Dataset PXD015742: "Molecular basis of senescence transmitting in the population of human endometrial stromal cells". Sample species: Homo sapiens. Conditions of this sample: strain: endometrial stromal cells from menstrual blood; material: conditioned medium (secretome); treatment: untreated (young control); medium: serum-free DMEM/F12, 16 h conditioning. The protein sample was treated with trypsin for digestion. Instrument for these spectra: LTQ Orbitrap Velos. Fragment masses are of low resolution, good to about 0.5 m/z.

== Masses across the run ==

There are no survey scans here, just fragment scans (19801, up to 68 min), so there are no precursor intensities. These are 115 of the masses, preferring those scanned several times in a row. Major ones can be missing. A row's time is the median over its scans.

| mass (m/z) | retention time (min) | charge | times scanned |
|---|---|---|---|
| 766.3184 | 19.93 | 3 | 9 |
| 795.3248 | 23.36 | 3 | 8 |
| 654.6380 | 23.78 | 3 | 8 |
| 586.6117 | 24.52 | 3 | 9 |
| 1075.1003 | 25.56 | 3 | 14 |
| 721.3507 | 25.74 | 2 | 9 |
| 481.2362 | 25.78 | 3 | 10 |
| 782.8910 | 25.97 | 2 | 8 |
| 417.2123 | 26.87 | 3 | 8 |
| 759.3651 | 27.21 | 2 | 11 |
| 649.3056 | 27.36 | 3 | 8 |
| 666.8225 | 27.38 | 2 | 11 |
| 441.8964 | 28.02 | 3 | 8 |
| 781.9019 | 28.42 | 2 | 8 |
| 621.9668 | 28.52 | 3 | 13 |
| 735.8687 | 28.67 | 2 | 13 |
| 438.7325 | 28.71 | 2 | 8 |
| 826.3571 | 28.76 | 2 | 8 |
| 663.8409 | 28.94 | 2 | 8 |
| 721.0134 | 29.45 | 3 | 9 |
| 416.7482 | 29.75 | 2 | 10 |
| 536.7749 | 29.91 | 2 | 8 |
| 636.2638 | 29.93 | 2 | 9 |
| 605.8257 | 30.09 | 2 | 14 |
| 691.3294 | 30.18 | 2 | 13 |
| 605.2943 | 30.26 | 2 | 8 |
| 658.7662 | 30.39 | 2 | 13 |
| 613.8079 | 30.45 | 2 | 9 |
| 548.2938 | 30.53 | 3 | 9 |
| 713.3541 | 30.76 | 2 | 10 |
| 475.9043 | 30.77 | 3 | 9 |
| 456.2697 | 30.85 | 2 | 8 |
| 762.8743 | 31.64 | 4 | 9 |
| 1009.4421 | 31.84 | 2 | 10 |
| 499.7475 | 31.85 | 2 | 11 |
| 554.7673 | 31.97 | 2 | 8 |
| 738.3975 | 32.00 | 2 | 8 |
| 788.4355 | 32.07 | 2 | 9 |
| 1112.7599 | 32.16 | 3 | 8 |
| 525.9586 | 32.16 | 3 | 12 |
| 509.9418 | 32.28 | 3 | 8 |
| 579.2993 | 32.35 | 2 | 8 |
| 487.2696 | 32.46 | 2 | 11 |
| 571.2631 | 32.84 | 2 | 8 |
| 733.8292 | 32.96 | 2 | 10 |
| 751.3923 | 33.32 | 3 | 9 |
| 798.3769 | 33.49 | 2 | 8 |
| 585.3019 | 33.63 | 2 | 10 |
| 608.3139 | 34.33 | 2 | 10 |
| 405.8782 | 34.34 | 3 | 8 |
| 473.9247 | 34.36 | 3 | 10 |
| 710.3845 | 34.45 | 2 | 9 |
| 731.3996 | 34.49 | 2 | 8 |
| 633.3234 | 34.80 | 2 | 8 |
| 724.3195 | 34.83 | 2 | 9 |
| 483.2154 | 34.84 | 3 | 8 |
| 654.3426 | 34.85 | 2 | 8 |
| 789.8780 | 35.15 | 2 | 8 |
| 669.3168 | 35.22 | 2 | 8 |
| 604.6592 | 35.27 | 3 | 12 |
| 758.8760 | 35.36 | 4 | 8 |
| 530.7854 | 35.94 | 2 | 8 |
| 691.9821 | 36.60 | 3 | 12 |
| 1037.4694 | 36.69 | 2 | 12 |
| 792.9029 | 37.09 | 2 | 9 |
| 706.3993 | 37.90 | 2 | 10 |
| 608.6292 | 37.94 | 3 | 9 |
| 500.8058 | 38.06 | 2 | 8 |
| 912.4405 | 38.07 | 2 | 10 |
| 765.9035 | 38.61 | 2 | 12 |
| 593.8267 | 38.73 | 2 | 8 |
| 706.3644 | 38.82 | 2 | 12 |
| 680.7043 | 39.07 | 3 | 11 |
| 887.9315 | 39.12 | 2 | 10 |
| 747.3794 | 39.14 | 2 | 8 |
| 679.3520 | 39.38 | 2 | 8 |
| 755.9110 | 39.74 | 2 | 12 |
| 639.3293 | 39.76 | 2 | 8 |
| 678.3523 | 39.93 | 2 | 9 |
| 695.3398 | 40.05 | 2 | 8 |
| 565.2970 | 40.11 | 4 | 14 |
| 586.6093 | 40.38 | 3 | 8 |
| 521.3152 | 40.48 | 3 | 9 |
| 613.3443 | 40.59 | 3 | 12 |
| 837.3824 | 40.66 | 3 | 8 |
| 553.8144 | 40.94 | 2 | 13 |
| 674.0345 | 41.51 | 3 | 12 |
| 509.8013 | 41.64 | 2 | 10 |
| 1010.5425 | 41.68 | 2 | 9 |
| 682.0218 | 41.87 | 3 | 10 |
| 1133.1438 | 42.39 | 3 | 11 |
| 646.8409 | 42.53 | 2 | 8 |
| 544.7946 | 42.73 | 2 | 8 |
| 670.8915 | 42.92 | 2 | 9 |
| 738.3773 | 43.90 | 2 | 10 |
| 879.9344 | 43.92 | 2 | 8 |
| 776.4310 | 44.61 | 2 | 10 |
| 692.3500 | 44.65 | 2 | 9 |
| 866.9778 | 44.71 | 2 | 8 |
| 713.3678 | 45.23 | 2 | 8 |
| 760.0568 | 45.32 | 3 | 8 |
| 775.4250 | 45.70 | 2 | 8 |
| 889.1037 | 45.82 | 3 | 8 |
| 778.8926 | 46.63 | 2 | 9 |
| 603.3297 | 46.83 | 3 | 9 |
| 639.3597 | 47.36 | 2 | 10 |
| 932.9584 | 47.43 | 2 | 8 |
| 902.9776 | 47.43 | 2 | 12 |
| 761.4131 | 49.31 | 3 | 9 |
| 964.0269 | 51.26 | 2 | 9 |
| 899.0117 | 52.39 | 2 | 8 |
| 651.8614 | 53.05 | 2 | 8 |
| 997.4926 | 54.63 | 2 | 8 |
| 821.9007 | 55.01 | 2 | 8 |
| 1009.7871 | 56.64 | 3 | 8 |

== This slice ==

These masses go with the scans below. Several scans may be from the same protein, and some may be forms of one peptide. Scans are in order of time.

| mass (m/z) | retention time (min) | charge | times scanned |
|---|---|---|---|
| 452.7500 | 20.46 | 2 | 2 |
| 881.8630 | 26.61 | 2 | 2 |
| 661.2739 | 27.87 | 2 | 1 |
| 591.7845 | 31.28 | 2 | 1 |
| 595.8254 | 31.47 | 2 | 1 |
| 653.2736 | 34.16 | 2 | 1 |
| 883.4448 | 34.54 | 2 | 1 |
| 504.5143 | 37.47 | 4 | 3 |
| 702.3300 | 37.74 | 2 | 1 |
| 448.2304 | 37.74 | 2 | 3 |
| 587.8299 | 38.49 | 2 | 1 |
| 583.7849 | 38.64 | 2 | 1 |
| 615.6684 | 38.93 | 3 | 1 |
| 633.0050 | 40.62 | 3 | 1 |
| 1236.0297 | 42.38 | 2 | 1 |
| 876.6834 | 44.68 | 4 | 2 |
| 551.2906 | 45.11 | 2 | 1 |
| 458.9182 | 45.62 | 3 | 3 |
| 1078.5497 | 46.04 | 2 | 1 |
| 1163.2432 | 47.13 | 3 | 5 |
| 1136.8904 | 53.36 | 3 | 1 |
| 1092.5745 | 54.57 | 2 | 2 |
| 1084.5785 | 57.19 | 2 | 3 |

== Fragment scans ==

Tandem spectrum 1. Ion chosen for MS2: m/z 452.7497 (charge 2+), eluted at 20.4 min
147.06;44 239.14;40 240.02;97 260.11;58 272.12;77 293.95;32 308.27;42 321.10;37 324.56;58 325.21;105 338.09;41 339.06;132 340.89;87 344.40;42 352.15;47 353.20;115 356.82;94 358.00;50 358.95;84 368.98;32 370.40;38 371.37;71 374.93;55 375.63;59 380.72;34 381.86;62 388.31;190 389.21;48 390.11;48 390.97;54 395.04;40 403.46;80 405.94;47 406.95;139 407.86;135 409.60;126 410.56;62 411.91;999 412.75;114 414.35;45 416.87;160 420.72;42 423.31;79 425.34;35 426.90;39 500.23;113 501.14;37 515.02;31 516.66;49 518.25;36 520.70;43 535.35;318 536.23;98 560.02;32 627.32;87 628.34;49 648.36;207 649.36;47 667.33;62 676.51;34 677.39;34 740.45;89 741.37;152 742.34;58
Assigned peaks: y1 +K = 147.06, y2 +L = 260.11, y3 +Q = 388.31, y4 +M(+15.99) = 535.35, y5 +I = 648.36, b2-18 = 239.14, b2-17 = 240.02, b3-18 = 352.15, b3-17 = 353.20, b4-17 = 500.23, b5-18 = 627.32, b6-18 = 740.45, b6-17 = 741.37, y3 M+1 = 389.21, b4-17 M+1 = 501.14, y4 M+1 = 536.23, y5 M+1 = 649.36, b6-17 M+1 = 742.34
Shortlist:
- QQIM(+15.99)QLK (prob. 99%)

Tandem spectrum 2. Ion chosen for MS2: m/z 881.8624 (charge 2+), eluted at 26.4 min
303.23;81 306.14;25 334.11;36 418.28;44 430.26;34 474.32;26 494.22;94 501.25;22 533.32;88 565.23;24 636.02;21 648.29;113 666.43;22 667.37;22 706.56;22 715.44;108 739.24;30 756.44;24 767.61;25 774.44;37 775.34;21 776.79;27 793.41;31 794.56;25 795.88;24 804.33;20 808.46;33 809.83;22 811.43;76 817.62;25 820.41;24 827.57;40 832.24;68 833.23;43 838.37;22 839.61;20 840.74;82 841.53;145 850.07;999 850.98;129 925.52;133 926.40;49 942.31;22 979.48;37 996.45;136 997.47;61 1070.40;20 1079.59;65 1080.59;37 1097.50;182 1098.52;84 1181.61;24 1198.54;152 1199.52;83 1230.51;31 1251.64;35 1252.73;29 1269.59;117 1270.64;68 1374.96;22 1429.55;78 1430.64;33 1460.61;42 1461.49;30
Assigned peaks: y2 +RK = 303.23, y3 +D = 418.28, y4 +D = 533.32, y6 +YD = 811.43, y7 +N = 925.52, y8 +A = 996.45, y9 +T = 1097.50, y10 +T = 1198.54, y11 +A = 1269.59, y12 +C(+57.02) = 1429.55, y12^2 = 715.44, y13^2 +W = 808.46, b2 +M(+15.99)W = 334.11, b3 +C(+57.02) = 494.22, b4 +A = 565.23, b7 +TTA = 838.37, b10 +NYD = 1230.51, b12 +DD = 1460.61, y6-18 = 793.41, y8-17 = 979.48, y9-18 = 1079.59, y10-17 = 1181.61, y11-18 = 1251.64, b7-18 = 820.41, a2 = 306.14, a6 = 739.24, y5 or b5-18 = 648.29, y7 M+1 = 926.40, y8 M+1 = 997.47, y9-18 M+1 = 1080.59, y9 M+1 = 1098.52, y10 M+1 = 1199.52, y11-18 M+1 = 1252.73, y11 M+1 = 1270.64, y12 M+1 = 1430.64, b12 M+1 = 1461.49
Shortlist:
- M(+15.99)WC(+57.02)ATTANYDDDRK (prob. 99%)

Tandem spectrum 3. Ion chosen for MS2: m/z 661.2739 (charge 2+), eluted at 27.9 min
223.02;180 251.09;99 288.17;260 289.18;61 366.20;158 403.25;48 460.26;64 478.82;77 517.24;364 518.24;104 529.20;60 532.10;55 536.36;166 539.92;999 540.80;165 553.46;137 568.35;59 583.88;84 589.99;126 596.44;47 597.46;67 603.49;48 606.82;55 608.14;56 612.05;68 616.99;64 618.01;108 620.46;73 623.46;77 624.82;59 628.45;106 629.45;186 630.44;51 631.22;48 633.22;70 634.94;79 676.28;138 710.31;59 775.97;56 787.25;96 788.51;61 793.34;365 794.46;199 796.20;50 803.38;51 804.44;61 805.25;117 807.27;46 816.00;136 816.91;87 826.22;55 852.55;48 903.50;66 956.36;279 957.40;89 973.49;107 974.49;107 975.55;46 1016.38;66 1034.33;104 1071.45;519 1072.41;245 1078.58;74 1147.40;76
Assigned peaks: y2 +IR = 288.17, y3 +D = 403.25, y4 +G = 460.26, y5 +G = 517.24, y7 +M(+15.99)E = 793.34, y8 +Y = 956.36, y8^2 = 478.82, y9 +D = 1071.45, y9^2 = 536.36, y10^2 +Y = 618.01, b2 +SY = 251.09, b3 +D = 366.20, b4 +Y = 529.20, b5 +M(+15.99) = 676.28, b6 +E = 805.25, b9 +GGD = 1034.33, b10 +I = 1147.40, b6-18 = 787.25, b9-18 = 1016.38, a2 = 223.02, y5 M+1 = 518.24, y7 M+1 = 794.46, y8 M+1 = 957.40, y9 M+1 = 1072.41
Shortlist:
- SYDYM(+15.99)EGGDIR (prob. 99%)

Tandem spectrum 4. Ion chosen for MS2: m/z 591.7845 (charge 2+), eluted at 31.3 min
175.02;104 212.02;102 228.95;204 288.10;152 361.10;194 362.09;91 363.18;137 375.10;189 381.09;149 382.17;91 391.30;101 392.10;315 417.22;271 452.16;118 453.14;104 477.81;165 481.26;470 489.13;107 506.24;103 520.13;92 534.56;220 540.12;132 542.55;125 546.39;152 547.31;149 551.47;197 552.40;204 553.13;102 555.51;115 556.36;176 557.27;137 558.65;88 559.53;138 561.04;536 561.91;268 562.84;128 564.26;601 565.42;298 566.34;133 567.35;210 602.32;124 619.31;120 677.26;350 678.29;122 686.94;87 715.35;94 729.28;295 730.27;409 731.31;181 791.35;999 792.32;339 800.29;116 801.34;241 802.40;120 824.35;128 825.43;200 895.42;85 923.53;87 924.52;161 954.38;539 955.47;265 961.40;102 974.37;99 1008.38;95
Assigned peaks: y1 +R = 175.02, y2 +I = 288.10, y3 +E = 417.22, y4 +M(+15.99) = 564.26, y5 +I = 677.26, y6 +N = 791.35, y7 +Y = 954.38, y7^2 = 477.81, b2 +NN = 228.95, b3 +Y = 392.10, b4 +N = 506.24, b5 +I = 619.31, b7 +M(+15.99)E = 895.42, b8 +I = 1008.38, b2-17 = 212.02, b3-17 = 375.10, b4-17 = 489.13, y4 M+1 = 565.42, y5 M+1 = 678.29, y6 M+1 = 792.32, y7 M+1 = 955.47
Shortlist:
- NNYNIM(+15.99)EIR (prob. 99%)

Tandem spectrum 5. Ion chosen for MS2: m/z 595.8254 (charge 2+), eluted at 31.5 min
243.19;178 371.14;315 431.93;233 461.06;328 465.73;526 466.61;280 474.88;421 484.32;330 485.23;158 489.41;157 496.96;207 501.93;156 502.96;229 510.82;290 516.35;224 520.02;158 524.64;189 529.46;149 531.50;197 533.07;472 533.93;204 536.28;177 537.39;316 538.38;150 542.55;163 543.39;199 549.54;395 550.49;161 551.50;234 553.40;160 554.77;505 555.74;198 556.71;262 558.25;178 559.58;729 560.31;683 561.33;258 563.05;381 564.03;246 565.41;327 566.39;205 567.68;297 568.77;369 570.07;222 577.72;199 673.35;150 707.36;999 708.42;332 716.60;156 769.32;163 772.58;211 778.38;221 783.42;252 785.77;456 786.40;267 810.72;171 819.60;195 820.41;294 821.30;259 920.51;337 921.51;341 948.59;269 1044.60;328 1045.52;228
Assigned peaks: y6 = 707.36, y7 +L = 820.41, y8 +Q = 948.59, y8^2 = 474.88, b2 +IE = 243.19, b3 +Q = 371.14, b4 +L = 484.32, b9 = 1044.60, b5-18 = 553.40, y6 M+1 = 708.42, b9 M+1 = 1045.52
Shortlist:
- IEQLSNM(+15.99)IVK (prob. 90%)

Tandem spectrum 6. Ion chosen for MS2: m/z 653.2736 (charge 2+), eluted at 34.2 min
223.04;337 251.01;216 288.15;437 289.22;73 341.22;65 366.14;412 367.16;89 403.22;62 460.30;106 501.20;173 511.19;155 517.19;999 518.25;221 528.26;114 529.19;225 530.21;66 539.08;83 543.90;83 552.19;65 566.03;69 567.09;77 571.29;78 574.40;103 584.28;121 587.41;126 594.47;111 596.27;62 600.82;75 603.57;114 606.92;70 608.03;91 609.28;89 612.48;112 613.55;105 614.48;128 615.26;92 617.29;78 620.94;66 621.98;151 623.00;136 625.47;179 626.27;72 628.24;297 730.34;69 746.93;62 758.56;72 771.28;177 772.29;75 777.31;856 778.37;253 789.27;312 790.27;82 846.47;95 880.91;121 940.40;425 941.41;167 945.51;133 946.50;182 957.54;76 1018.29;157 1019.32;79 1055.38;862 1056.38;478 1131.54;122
Relative to scan 3, the neutral mass is about 16.00 Da lighter. The peaks in common include that scan's b2, b3, b4, y2, y3, y4 and y5. Shifted by that mass: that scan's b6 to 789.27, b9 to 1018.29, y7 to 777.31, y8 to 940.40, y9 to 1055.38.
Assigned peaks: y2 +IR = 288.15, y3 +D = 403.22, y4 +G = 460.30, y5 +G = 517.19, y7 +ME = 777.31, y8 +Y = 940.40, y9 +D = 1055.38, y9^2 = 528.26, b2 +SY = 251.01, b3 +D = 366.14, b4 +Y = 529.19, b6 +ME = 789.27, b9 +GGD = 1018.29, y6-18 = 628.24, y10-18^2 = 600.82, b4-18 = 511.19, b6-18 = 771.28, a2 = 223.04, a4 = 501.20, b3 M+1 = 367.16, y5 M+1 = 518.25, b4 M+1 = 530.21, b6-18 M+1 = 772.29, y7 M+1 = 778.37, b6 M+1 = 790.27, y8 M+1 = 941.41, b9 M+1 = 1019.32, y9 M+1 = 1056.38
Shortlist:
- SYDYMEGGDIR (prob. 99%)

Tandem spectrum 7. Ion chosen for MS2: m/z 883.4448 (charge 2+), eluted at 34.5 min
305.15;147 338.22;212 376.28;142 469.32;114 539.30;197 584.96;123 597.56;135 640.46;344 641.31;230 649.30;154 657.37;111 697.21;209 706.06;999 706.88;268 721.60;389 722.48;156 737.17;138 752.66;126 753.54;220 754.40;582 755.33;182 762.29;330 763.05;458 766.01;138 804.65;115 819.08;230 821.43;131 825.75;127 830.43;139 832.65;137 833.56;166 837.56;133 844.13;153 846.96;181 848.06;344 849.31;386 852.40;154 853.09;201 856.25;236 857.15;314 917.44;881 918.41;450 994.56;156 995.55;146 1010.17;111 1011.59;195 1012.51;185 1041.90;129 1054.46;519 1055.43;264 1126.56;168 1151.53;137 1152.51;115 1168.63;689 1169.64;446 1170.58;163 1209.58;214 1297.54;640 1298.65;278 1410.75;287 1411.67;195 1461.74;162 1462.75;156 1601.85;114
Assigned peaks: y3 +SAK = 305.15, y4 +A = 376.28, y5 +Y = 539.30, y6 +T = 640.46, y7 +N = 754.40, y8 +Y = 917.44, y9 +H = 1054.46, y10 +N = 1168.63, y10^2 = 584.96, y11 +E = 1297.54, y11^2 = 649.30, y12 +L = 1410.75, y12^2 = 706.06, y13^2 +I = 762.29, y14^2 +L = 819.08, b4 = 469.32, b7 +ENH = 849.31, b9 +YN = 1126.56, b12 +TYA = 1461.74, y10-17 = 1151.53, b3-18 = 338.22, b8-18 = 994.56, b10-18 = 1209.58, b14-18 = 1601.85, y7 M+1 = 755.33, y8 M+1 = 918.41, y9 M+1 = 1055.43, y10-17 M+1 = 1152.51, y10 M+1 = 1169.64, y11 M+1 = 1298.65, y12 M+1 = 1411.67, b12 M+1 = 1462.75
Shortlist:
- ELILENHYNTYASAK (prob. 99%)

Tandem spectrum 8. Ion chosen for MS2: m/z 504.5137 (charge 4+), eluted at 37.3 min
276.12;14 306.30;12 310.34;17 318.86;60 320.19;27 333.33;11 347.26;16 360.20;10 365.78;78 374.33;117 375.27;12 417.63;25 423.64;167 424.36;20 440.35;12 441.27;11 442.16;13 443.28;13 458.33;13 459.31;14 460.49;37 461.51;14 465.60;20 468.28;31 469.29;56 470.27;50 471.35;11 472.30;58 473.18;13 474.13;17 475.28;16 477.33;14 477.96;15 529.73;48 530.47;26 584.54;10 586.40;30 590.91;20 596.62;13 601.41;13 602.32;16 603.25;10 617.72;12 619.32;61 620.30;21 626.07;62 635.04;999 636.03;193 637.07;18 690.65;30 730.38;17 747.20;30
Assigned peaks: y13^2 = 690.65, b10^2 = 590.91, b4-17 = 472.30, b5-17 = 619.32, b4-17 M+1 = 473.18
Shortlist:
- VNQFFKTMLASKSAEEGK (prob. 90%)

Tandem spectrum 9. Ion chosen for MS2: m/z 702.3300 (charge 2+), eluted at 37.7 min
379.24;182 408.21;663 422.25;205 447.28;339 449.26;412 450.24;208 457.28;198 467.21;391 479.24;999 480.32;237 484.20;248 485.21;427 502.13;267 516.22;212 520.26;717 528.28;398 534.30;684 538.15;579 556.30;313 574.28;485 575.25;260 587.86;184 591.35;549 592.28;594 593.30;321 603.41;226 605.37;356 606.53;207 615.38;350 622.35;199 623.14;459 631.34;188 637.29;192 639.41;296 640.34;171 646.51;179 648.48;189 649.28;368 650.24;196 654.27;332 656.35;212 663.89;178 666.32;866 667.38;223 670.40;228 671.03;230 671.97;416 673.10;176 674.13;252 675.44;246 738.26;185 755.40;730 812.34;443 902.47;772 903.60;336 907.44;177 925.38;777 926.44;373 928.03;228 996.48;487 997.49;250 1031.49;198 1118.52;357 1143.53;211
Assigned peaks: y3 +M(+15.99)NK = 408.21, y4 +A = 479.24, y5 +L = 592.28, y6 +Y = 755.40, y7 +F = 902.47, y8 +E = 1031.49, y8^2 = 516.22, y9 +S = 1118.52, b5 = 502.13, b6 +F = 649.28, b7 +Y = 812.34, b8 +L = 925.38, b9 +A = 996.48, b10 +M(+15.99) = 1143.53, y5-18 = 574.28, b5-18 = 484.20, b6-18 = 631.34, b8-18 = 907.44, y4 M+1 = 480.32, b6 M+1 = 650.24, y7 M+1 = 903.60, b8 M+1 = 926.44, b9 M+1 = 997.49
Shortlist:
- GVESEFYLAM(+15.99)NK (prob. 99%)

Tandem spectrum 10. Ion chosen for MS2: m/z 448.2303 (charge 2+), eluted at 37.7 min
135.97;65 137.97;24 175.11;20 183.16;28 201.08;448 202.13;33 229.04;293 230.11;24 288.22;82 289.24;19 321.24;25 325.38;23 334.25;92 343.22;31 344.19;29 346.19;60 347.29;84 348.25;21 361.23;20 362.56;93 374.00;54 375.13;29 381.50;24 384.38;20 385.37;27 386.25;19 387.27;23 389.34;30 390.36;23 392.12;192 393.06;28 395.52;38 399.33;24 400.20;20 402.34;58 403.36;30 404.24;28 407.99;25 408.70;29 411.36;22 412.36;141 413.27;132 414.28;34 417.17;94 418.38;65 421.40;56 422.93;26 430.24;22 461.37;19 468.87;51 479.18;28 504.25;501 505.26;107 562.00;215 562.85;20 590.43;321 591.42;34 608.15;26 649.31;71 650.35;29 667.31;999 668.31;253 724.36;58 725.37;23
Assigned peaks: y1 +R = 175.11, y2 +L = 288.22, y3 +E = 417.17, y4 +S = 504.25, y5 +Y = 667.31, y5^2 = 334.25, b2 +DL = 229.04, b3 +Y = 392.12, b4 +S = 479.18, b5 +E = 608.15, y5-18 = 649.31, a2 = 201.08, imm Y = 135.97, b3 M+1 = 393.06, y4 M+1 = 505.26, y5 M+1 = 668.31
Shortlist:
- DLYSELR (prob. 99%)

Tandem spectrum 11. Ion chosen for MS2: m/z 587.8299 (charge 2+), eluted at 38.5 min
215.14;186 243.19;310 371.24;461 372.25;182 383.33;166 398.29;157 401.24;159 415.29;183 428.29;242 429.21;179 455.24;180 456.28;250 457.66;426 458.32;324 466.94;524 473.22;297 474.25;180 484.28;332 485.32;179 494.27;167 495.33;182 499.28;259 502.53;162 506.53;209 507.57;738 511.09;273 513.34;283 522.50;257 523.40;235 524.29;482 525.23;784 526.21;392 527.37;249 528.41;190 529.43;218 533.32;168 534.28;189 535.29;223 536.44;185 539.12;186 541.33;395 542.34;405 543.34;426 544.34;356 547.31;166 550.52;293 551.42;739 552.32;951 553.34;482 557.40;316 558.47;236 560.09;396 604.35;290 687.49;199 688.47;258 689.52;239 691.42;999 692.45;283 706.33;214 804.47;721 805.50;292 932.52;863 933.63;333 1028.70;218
Relative to scan 5, this peptide measures about 15.99 Da lighter. Shared peaks include that scan's b2, b3 and b4. Shifted by that mass, divided by the ion's charge: that scan's b9 to 1028.70, y6 to 691.42, y7 to 804.47, y8 to 932.52, y8^2 to 466.94.
Assigned peaks: y5 = 604.35, y6 +S = 691.42, y7 +L = 804.47, y8 +Q = 932.52, y8^2 = 466.94, b2 +IE = 243.19, b3 +Q = 371.24, b4 +L = 484.28, b9 = 1028.70, a2 = 215.14, a4 = 456.28, y6 M+1 = 692.45, y7 M+1 = 805.50, y8 M+1 = 933.63
Shortlist:
- IEQLSNMIVK (prob. 99%)

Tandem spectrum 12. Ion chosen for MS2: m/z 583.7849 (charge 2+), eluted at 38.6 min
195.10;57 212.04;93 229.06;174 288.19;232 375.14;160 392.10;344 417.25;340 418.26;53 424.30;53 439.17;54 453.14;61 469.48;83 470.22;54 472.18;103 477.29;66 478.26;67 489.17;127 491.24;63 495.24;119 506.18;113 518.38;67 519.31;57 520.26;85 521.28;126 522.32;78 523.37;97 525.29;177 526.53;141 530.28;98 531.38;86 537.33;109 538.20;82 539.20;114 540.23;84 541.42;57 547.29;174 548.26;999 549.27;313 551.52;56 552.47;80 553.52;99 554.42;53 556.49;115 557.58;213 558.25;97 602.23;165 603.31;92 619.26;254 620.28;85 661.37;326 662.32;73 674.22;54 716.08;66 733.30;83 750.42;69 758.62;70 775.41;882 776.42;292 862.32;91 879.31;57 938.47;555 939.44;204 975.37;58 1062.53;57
Relative to scan 4, the neutral mass is about 16.00 Da lighter. Recurring here: that scan's b2, b3, b4, b5, y2 and y3. Shifted by that mass: scan 4's b7 to 879.31, y4 to 548.26, y5 to 661.37, y6 to 775.41, y7 to 938.47.
Assigned peaks: y2 +IR = 288.19, y3 +E = 417.25, y4 +M = 548.26, y5 +I = 661.37, y6 +N = 775.41, y7 +Y = 938.47, b2 +NN = 229.06, b3 +Y = 392.10, b4 +N = 506.18, b5 +I = 619.26, b6 +M = 750.42, b7 +E = 879.31, y4-18 = 530.28, b2-17 = 212.04, b3-17 = 375.14, b4-17 = 489.17, b5-17 = 602.23, b6-17 = 733.30, b7-17 = 862.32, b8-17 = 975.37, a4 = 478.26, y3 M+1 = 418.26, y4 M+1 = 549.27, b5 M+1 = 620.28, y5 M+1 = 662.32, y6 M+1 = 776.42, y7 M+1 = 939.44
Shortlist:
- NNYNIMEIR (prob. 99%)

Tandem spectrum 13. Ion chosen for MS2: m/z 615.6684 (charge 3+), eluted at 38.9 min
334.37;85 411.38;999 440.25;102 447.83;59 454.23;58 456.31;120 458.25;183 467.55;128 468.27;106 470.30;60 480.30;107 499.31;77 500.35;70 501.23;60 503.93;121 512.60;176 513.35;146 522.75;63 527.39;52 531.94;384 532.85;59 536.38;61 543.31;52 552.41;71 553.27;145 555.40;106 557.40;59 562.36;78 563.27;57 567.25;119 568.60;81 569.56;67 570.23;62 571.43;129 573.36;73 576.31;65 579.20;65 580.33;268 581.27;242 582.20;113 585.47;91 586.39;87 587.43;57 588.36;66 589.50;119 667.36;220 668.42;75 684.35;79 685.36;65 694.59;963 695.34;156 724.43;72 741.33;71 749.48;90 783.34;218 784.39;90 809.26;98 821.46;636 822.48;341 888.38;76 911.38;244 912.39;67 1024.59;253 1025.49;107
Assigned peaks: y4 = 499.31, y5 +A = 570.23, y6 +P = 667.36, y6^2 = 334.37, y7 +G = 724.43, y8 +P = 821.46, y8^2 = 411.38, y9^2 +L = 468.27, y10^2 +Q = 531.94, y13^2 +PEV = 694.59, y15^2 +TQ = 809.26, b4 = 458.25, b5 +P = 555.40, b6 +E = 684.35, b7 +V = 783.34, b8 +Q = 911.38, b8^2 = 456.31, b9 +L = 1024.59, y5-17 = 553.27, y14-18^2 = 749.48, b4-18 = 440.25, b9-18^2 = 503.93, y6 M+1 = 668.42, b7 M+1 = 784.39, y8 M+1 = 822.48, b8 M+1 = 912.39, b9 M+1 = 1025.49
Shortlist:
- VETQPEVQLPGPAPNLR (prob. 99%)

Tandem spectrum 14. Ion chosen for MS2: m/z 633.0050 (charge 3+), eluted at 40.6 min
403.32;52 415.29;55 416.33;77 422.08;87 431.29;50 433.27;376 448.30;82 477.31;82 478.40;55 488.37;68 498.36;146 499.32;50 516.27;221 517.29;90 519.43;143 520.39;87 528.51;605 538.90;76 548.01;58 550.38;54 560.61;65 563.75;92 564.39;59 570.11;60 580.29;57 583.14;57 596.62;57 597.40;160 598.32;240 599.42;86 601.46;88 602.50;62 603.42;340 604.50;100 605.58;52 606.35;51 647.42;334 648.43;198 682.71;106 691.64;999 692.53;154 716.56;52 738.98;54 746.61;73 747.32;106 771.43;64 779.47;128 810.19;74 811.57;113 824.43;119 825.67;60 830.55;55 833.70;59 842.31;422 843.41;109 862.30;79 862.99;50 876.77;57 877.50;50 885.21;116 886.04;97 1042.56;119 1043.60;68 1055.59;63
Assigned peaks: y3 +EVR = 403.32, y5 +SL = 603.42, y6 +L = 716.56, y7 +N = 830.55, y9 +PQ = 1055.59, y9^2 = 528.51, y10^2 +A = 563.75, b8 = 771.43, b9^2 +A = 422.08, y9-18^2 = 519.43, b9-18 = 824.43, y4-18 or b5-18 = 498.36, y4 or b5 = 516.27, y13^2 or b14^2 = 691.64, y16^2 or b9 = 842.31, y5 M+1 = 604.50
Shortlist:
- TLSDVPSAAPQNLSLEVR (prob. 90%)

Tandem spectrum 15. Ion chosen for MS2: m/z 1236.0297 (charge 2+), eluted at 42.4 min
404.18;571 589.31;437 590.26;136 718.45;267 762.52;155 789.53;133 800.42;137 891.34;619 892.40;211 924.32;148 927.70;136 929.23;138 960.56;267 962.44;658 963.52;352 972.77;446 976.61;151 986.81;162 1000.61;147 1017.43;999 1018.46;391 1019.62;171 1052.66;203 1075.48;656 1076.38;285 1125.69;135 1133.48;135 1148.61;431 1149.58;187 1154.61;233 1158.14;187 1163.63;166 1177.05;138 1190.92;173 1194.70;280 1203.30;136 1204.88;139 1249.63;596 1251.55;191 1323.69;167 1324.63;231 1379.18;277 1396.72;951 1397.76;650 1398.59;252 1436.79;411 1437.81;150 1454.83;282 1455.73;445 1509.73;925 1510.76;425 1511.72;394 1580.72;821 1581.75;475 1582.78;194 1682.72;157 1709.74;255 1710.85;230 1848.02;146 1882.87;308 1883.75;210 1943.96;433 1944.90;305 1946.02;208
Assigned peaks: y3 +PC(+57.02)K = 404.18, y5 +GQ = 589.31, y6 +E = 718.45, y7 +A = 789.53, y9 +GN = 960.56, y10 +G = 1017.43, y11 +M = 1148.61, y12 +T = 1249.63, y13 +F = 1396.72, y14 +L = 1509.73, y15 +A = 1580.72, y16 +E = 1709.74, y18 +PH = 1943.96, y18^2 = 972.77, y19^2 +C(+57.02) = 1052.66, y21^2 +GF = 1154.61, b6 = 762.52, b7 +E = 891.34, b8 +A = 962.44, b9 +L = 1075.48, b11 +FT = 1323.69, b15 = 1682.72, b17 +AE = 1882.87, y5 M+1 = 590.26, b7 M+1 = 892.40, b8 M+1 = 963.52, y10 M+1 = 1018.46, b9 M+1 = 1076.38, y11 M+1 = 1149.58, y13 M+1 = 1397.76, y14 M+1 = 1510.76, y15 M+1 = 1581.75, y16 M+1 = 1710.85, b17 M+1 = 1883.75, y18 M+1 = 1944.90
Shortlist:
- YGFC(+57.02)PHEALFTMGGNAEGQPC(+57.02)K (prob. 99%)

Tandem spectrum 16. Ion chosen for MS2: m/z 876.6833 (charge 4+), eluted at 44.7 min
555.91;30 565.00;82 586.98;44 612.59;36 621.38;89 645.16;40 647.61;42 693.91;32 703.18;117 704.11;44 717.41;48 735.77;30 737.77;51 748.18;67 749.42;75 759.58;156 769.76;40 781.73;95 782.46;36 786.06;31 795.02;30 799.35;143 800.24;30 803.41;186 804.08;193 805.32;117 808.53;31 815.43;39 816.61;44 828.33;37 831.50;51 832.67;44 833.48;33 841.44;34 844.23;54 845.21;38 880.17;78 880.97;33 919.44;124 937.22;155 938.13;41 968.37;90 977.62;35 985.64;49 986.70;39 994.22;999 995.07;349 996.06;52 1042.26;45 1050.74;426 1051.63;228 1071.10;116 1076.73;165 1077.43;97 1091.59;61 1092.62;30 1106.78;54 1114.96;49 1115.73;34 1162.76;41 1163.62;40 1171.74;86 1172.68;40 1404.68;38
Assigned peaks: y15^2 = 880.17, y16^2 +N = 937.22, y17^2 +N = 994.22, y18^2 +I = 1050.74, y20^2 +NQ = 1171.74, y20^3 = 781.73, y25^3 = 919.44, y26^3 +M(+15.99) = 968.37, y29^3 +PEV = 1076.73, b6 = 749.42, b10 = 1091.59, b13 +ANQ = 1404.68, b13^2 = 703.18, b14^2 +I = 759.58, b15^2 +N = 816.61, b10 M+1 = 1092.62
Shortlist:
- YLPEVM(+15.99)GDGLANQINNPEVEVDITKPDM(+15.99)TIR (prob. 90%)

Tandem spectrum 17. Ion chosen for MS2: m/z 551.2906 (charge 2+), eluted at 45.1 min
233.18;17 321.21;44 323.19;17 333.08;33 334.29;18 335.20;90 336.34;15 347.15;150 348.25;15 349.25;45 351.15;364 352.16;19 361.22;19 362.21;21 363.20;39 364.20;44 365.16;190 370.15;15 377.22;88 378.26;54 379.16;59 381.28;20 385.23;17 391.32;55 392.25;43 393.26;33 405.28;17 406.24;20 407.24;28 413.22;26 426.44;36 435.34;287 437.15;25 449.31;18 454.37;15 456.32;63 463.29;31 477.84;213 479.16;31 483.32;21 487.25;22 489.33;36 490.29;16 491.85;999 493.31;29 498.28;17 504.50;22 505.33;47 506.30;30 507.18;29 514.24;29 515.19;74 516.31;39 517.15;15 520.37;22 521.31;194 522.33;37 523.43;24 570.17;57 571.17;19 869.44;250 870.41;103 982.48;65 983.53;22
Assigned peaks: y4 = 435.34, b5 = 570.17, b8 +PMA = 869.44, y5-18 = 514.24, b9^2 or y9-18^2 = 491.85, b5 M+1 = 571.17, b8 M+1 = 870.41
Shortlist:
- TAHFLPMAIT (prob. 90%)

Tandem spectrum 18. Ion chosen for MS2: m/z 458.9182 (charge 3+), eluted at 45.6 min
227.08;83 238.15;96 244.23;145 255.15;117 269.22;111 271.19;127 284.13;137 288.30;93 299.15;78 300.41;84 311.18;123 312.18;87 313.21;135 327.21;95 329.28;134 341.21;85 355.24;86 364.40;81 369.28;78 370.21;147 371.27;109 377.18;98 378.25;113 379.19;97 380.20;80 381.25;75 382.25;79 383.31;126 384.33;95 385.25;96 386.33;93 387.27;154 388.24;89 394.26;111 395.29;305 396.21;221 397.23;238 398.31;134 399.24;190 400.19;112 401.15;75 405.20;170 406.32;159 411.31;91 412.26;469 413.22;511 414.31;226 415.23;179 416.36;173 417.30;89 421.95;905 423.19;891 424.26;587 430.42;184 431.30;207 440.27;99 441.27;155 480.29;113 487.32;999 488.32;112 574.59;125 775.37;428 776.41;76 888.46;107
Assigned peaks: y2 +IR = 288.30, y4 +AQ = 487.32, b7 = 775.37, b8 +I = 888.46, b9^2 +A = 480.29, b2-17 = 227.08, b2 or y4^2 = 244.23, y6^2 or a3 = 329.28, y4 M+1 = 488.32, b7 M+1 = 776.41
Shortlist:
- QDIVFDGIAQIR (prob. 99%)

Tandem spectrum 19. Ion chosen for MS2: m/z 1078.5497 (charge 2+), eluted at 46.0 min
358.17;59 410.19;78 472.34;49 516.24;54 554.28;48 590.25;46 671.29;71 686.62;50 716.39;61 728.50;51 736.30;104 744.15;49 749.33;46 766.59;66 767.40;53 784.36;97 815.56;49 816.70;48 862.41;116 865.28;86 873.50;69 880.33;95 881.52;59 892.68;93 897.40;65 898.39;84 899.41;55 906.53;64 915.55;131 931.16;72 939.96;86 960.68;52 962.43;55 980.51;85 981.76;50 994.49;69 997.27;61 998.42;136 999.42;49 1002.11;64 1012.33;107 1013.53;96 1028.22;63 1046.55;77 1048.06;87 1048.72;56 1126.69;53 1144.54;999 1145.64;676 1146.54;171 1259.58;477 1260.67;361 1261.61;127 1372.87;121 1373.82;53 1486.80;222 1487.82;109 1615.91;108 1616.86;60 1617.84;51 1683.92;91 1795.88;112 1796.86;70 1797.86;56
Assigned peaks: y6 = 736.30, y7 +H = 873.50, y8 +S = 960.68, y10 +PS = 1144.54, y11 +D = 1259.58, y12 +L = 1372.87, y13 +N = 1486.80, y13^2 = 744.15, y14 +E = 1615.91, y15^2 +I = 865.28, y16^2 +T = 915.55, b6 = 784.36, b7 +L = 897.40, b8 +D = 1012.33, b15 = 1795.88, b15^2 = 898.39, y10-18 = 1126.69, b3-18 = 410.19, b7-17 = 880.33, b8-18 = 994.49, b7-17 M+1 = 881.52, y10 M+1 = 1145.64, y11 M+1 = 1260.67, y12 M+1 = 1373.82, y13 M+1 = 1487.82, y14 M+1 = 1616.86, b15 M+1 = 1796.86
Shortlist:
- YYTIENLDPSSHYVITLK (prob. 99%)

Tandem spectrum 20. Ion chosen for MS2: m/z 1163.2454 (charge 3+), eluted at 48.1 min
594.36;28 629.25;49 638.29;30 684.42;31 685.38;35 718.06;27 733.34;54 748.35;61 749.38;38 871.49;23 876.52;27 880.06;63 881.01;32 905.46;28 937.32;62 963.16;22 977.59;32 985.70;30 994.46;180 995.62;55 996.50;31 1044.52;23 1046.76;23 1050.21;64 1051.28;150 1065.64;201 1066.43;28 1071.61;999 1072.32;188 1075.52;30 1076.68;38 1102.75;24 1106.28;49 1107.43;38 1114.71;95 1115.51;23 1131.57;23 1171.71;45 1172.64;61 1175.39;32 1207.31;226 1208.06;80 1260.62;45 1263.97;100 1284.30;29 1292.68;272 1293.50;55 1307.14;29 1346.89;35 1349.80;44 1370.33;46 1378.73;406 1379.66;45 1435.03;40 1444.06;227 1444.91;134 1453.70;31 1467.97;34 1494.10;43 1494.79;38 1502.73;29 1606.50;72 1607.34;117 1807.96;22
Relative to scan 16, the neutral mass is about 15.99 Da lighter. The peaks in common include scan 16's y15^2, y17^2 and y20^2. Shifted by that mass, divided by the ion's charge: scan 16's b6 to 733.34, b10 to 1075.52, y29^3 to 1071.61.
Assigned peaks: y6 = 748.35, y7 +K = 876.52, y8 +T = 977.59, y15^2 = 880.06, y17^2 +NN = 994.46, y19^2 +QI = 1114.71, y20^2 +N = 1171.71, y21^2 +A = 1207.31, y22^2 +L = 1263.97, y24^2 +DG = 1349.80, y26^2 +MG = 1444.06, y29^2 +PEV = 1606.50, y29^3 = 1071.61, b6 = 733.34, b8 +GD = 905.46, b10 +GL = 1075.52, b12 +AN = 1260.62, y29-17^3 or y29-18^3 = 1065.64, y6 M+1 = 749.38
Shortlist:
- YLPEVMGDGLANQINNPEVEVDITKPDM(+15.99)TIR (prob. 99%)

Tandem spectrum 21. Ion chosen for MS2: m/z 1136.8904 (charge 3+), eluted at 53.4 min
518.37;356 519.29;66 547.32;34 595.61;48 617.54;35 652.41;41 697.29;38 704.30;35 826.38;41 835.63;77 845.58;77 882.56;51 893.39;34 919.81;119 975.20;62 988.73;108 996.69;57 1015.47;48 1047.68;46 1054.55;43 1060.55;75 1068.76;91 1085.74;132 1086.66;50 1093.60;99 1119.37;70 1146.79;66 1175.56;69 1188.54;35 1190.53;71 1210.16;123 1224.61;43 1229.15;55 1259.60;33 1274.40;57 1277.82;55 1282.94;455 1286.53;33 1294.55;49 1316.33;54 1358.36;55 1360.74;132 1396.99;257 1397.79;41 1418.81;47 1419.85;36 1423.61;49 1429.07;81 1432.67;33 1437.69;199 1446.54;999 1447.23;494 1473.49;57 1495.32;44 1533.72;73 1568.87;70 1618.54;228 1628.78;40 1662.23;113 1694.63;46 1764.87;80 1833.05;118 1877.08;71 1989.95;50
Assigned peaks: y4 = 518.37, y5 +V = 617.54, y7 +DL = 845.58, y12 = 1418.81, y20^2 = 1093.60, y22^2 +VY = 1224.61, y27^2 = 1473.49, b10 = 1060.55, b12 +YA = 1294.55, b17^2 = 882.56, b18 +L = 1877.08, b24^2 = 1282.94, b26^2 +DL = 1396.99, b27^2 +V = 1446.54, y14-17 = 1628.78, y4 M+1 = 519.29, y12 M+1 = 1419.85
Shortlist:
- FTSQPEPSSVYAGNNAILNC(+57.02)EVNADLVPFVR (prob. 90%)

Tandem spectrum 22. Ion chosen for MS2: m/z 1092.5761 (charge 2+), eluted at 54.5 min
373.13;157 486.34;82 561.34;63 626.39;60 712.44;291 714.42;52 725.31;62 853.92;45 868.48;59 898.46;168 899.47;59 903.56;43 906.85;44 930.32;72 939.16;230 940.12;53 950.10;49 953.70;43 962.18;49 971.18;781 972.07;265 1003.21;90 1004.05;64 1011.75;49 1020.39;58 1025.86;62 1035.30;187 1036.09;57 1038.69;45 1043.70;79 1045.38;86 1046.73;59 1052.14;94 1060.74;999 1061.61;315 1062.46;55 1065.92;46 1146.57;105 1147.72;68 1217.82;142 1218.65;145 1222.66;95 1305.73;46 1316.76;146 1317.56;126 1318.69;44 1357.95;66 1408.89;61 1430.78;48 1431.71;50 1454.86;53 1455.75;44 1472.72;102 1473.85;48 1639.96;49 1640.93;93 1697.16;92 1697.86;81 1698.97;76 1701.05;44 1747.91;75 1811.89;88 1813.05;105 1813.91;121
Assigned peaks: y3 +PEK = 373.13, y4 +L = 486.34, y6 +PE = 712.44, y7 +W = 898.46, y8 +F = 1045.38, y9 +T = 1146.57, y10 +A = 1217.82, y11 +V = 1316.76, y14 +PLL = 1639.96, y15 +G = 1697.16, y17^2 +PM(+15.99) = 971.18, y18^2 +K = 1035.30, b8 = 868.48, b10 +VA = 1038.69, b13 +TFW = 1472.72, b16 +PEL = 1811.89, b13-18 = 1454.86, y7 M+1 = 899.47, y9 M+1 = 1147.72, b13 M+1 = 1473.85, b16 M+1 = 1813.05
Shortlist:
- DKPM(+15.99)GPLLVATFWPELPEK (prob. 99%)

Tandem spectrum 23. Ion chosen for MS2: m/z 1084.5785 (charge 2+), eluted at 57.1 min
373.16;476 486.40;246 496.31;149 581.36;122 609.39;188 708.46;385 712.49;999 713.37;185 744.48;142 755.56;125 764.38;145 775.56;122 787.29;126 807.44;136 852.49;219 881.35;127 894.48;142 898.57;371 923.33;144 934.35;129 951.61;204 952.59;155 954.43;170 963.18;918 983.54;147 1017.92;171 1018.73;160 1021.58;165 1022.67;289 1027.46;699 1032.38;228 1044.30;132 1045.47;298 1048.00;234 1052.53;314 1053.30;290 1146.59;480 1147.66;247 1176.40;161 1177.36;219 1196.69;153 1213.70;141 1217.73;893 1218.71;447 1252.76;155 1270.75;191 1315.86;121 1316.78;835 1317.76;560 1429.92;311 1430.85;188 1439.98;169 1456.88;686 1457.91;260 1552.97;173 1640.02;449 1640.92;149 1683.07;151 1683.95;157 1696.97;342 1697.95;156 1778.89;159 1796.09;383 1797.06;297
Against scan 22, this peptide measures about 16.00 Da lighter. Shared peaks include scan 22's y4, y6, y7, y9, y10, y11, y14 and y15. Moved by the same mass, divided by the ion's charge: that scan's b8 to 852.49, b10 to 1022.67, b13 to 1456.88, b16 to 1796.09, y17^2 to 963.18.
Assigned peaks: y3 +PEK = 373.16, y4 +L = 486.40, y6 +PE = 712.49, y7 +W = 898.57, y9 +TF = 1146.59, y10 +A = 1217.73, y11 +V = 1316.78, y12 +L = 1429.92, y14 +PL = 1640.02, y15 +G = 1696.97, y17^2 +PM = 963.18, y18^2 +K = 1027.46, b8 = 852.49, b9 +V = 951.61, b10 +A = 1022.67, b12 +TF = 1270.75, b13 +W = 1456.88, b15 +PE = 1683.07, b16 +L = 1796.09, b6-17 = 609.39, b12-18 = 1252.76, y6 M+1 = 713.37, b9 M+1 = 952.59, y9 M+1 = 1147.66, y10 M+1 = 1218.71, y11 M+1 = 1317.76, y12 M+1 = 1430.85, b13 M+1 = 1457.91, y14 M+1 = 1640.92, b15 M+1 = 1683.95, y15 M+1 = 1697.95, b16 M+1 = 1797.06
Shortlist:
- DKPMGPLLVATFWPELPEK (prob. 99%)

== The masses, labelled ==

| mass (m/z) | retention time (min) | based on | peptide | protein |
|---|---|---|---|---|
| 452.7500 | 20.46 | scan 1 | QQIM(+15.99)QLK | GPC1 |
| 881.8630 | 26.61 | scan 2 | M(+15.99)WC(+57.02)ATTANYDDDRK | MMP2 |
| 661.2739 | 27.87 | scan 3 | SYDYM(+15.99)EGGDIR | FGF7 |
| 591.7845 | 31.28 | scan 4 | NNYNIM(+15.99)EIR | FGF7 |
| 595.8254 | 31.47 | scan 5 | IEQLSNM(+15.99)IVK | TGFB2 |
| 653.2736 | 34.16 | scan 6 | SYDYMEGGDIR | FGF7 |
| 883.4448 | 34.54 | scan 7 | ELILENHYNTYASAK | FGF7 |
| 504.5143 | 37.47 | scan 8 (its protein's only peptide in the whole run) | VNQFFKTMLASKSAEEGK | DOCK2 (rests on one peptide) |
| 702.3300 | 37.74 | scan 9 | GVESEFYLAM(+15.99)NK | FGF7 |
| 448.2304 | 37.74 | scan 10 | DLYSELR | GPC1 |
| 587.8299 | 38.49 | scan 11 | IEQLSNMIVK | TGFB2 |
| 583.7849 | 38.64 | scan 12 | NNYNIMEIR | FGF7 |
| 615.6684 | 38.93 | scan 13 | VETQPEVQLPGPAPNLR | NEO1 |
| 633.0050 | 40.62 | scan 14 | TLSDVPSAAPQNLSLEVR | NEO1 |
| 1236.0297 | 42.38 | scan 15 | YGFC(+57.02)PHEALFTMGGNAEGQPC(+57.02)K | MMP2 |
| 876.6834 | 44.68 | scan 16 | YLPEVM(+15.99)GDGLANQINNPEVEVDITKPDM(+15.99)TIR | GPC1 |
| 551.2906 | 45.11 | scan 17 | TAHFLPMAIT | FGF7 |
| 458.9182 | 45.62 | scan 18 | QDIVFDGIAQIR | MMP2 |
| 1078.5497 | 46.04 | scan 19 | YYTIENLDPSSHYVITLK | NEO1 |
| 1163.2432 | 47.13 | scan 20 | YLPEVMGDGLANQINNPEVEVDITKPDM(+15.99)TIR | GPC1 |
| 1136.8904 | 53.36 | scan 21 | FTSQPEPSSVYAGNNAILNC(+57.02)EVNADLVPFVR | NEO1 |
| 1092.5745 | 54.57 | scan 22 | DKPM(+15.99)GPLLVATFWPELPEK | MMP2 |
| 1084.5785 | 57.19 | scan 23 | DKPMGPLLVATFWPELPEK | MMP2 |

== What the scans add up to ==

- Scans 1, 10, 16 and 20: 3 peptides of Glypican-1 (GPC1, P35052). These scans cover residues 143-149 and 424-461 of its 558 residues.
- Scans 2, 15, 18, 22 and 23: 4 peptides of 72 kDa type IV collagenase (MMP2, P08253). These scans cover residues 271-292, 373-386, 471-482 and 501-519 of its 660 residues.
- Scans 3, 4, 6, 7, 9, 12 and 17: 5 peptides of Fibroblast growth factor 7 (FGF7, P21781). These scans cover residues 55-65, 93-101, 112-123, 141-155 and 185-194 of its 194 residues.
- Scans 13, 14, 19 and 21: 4 peptides of Neogenin (NEO1, Q92859). These scans cover residues 154-184, 530-546, 628-645 and 793-810 of its 1461 residues.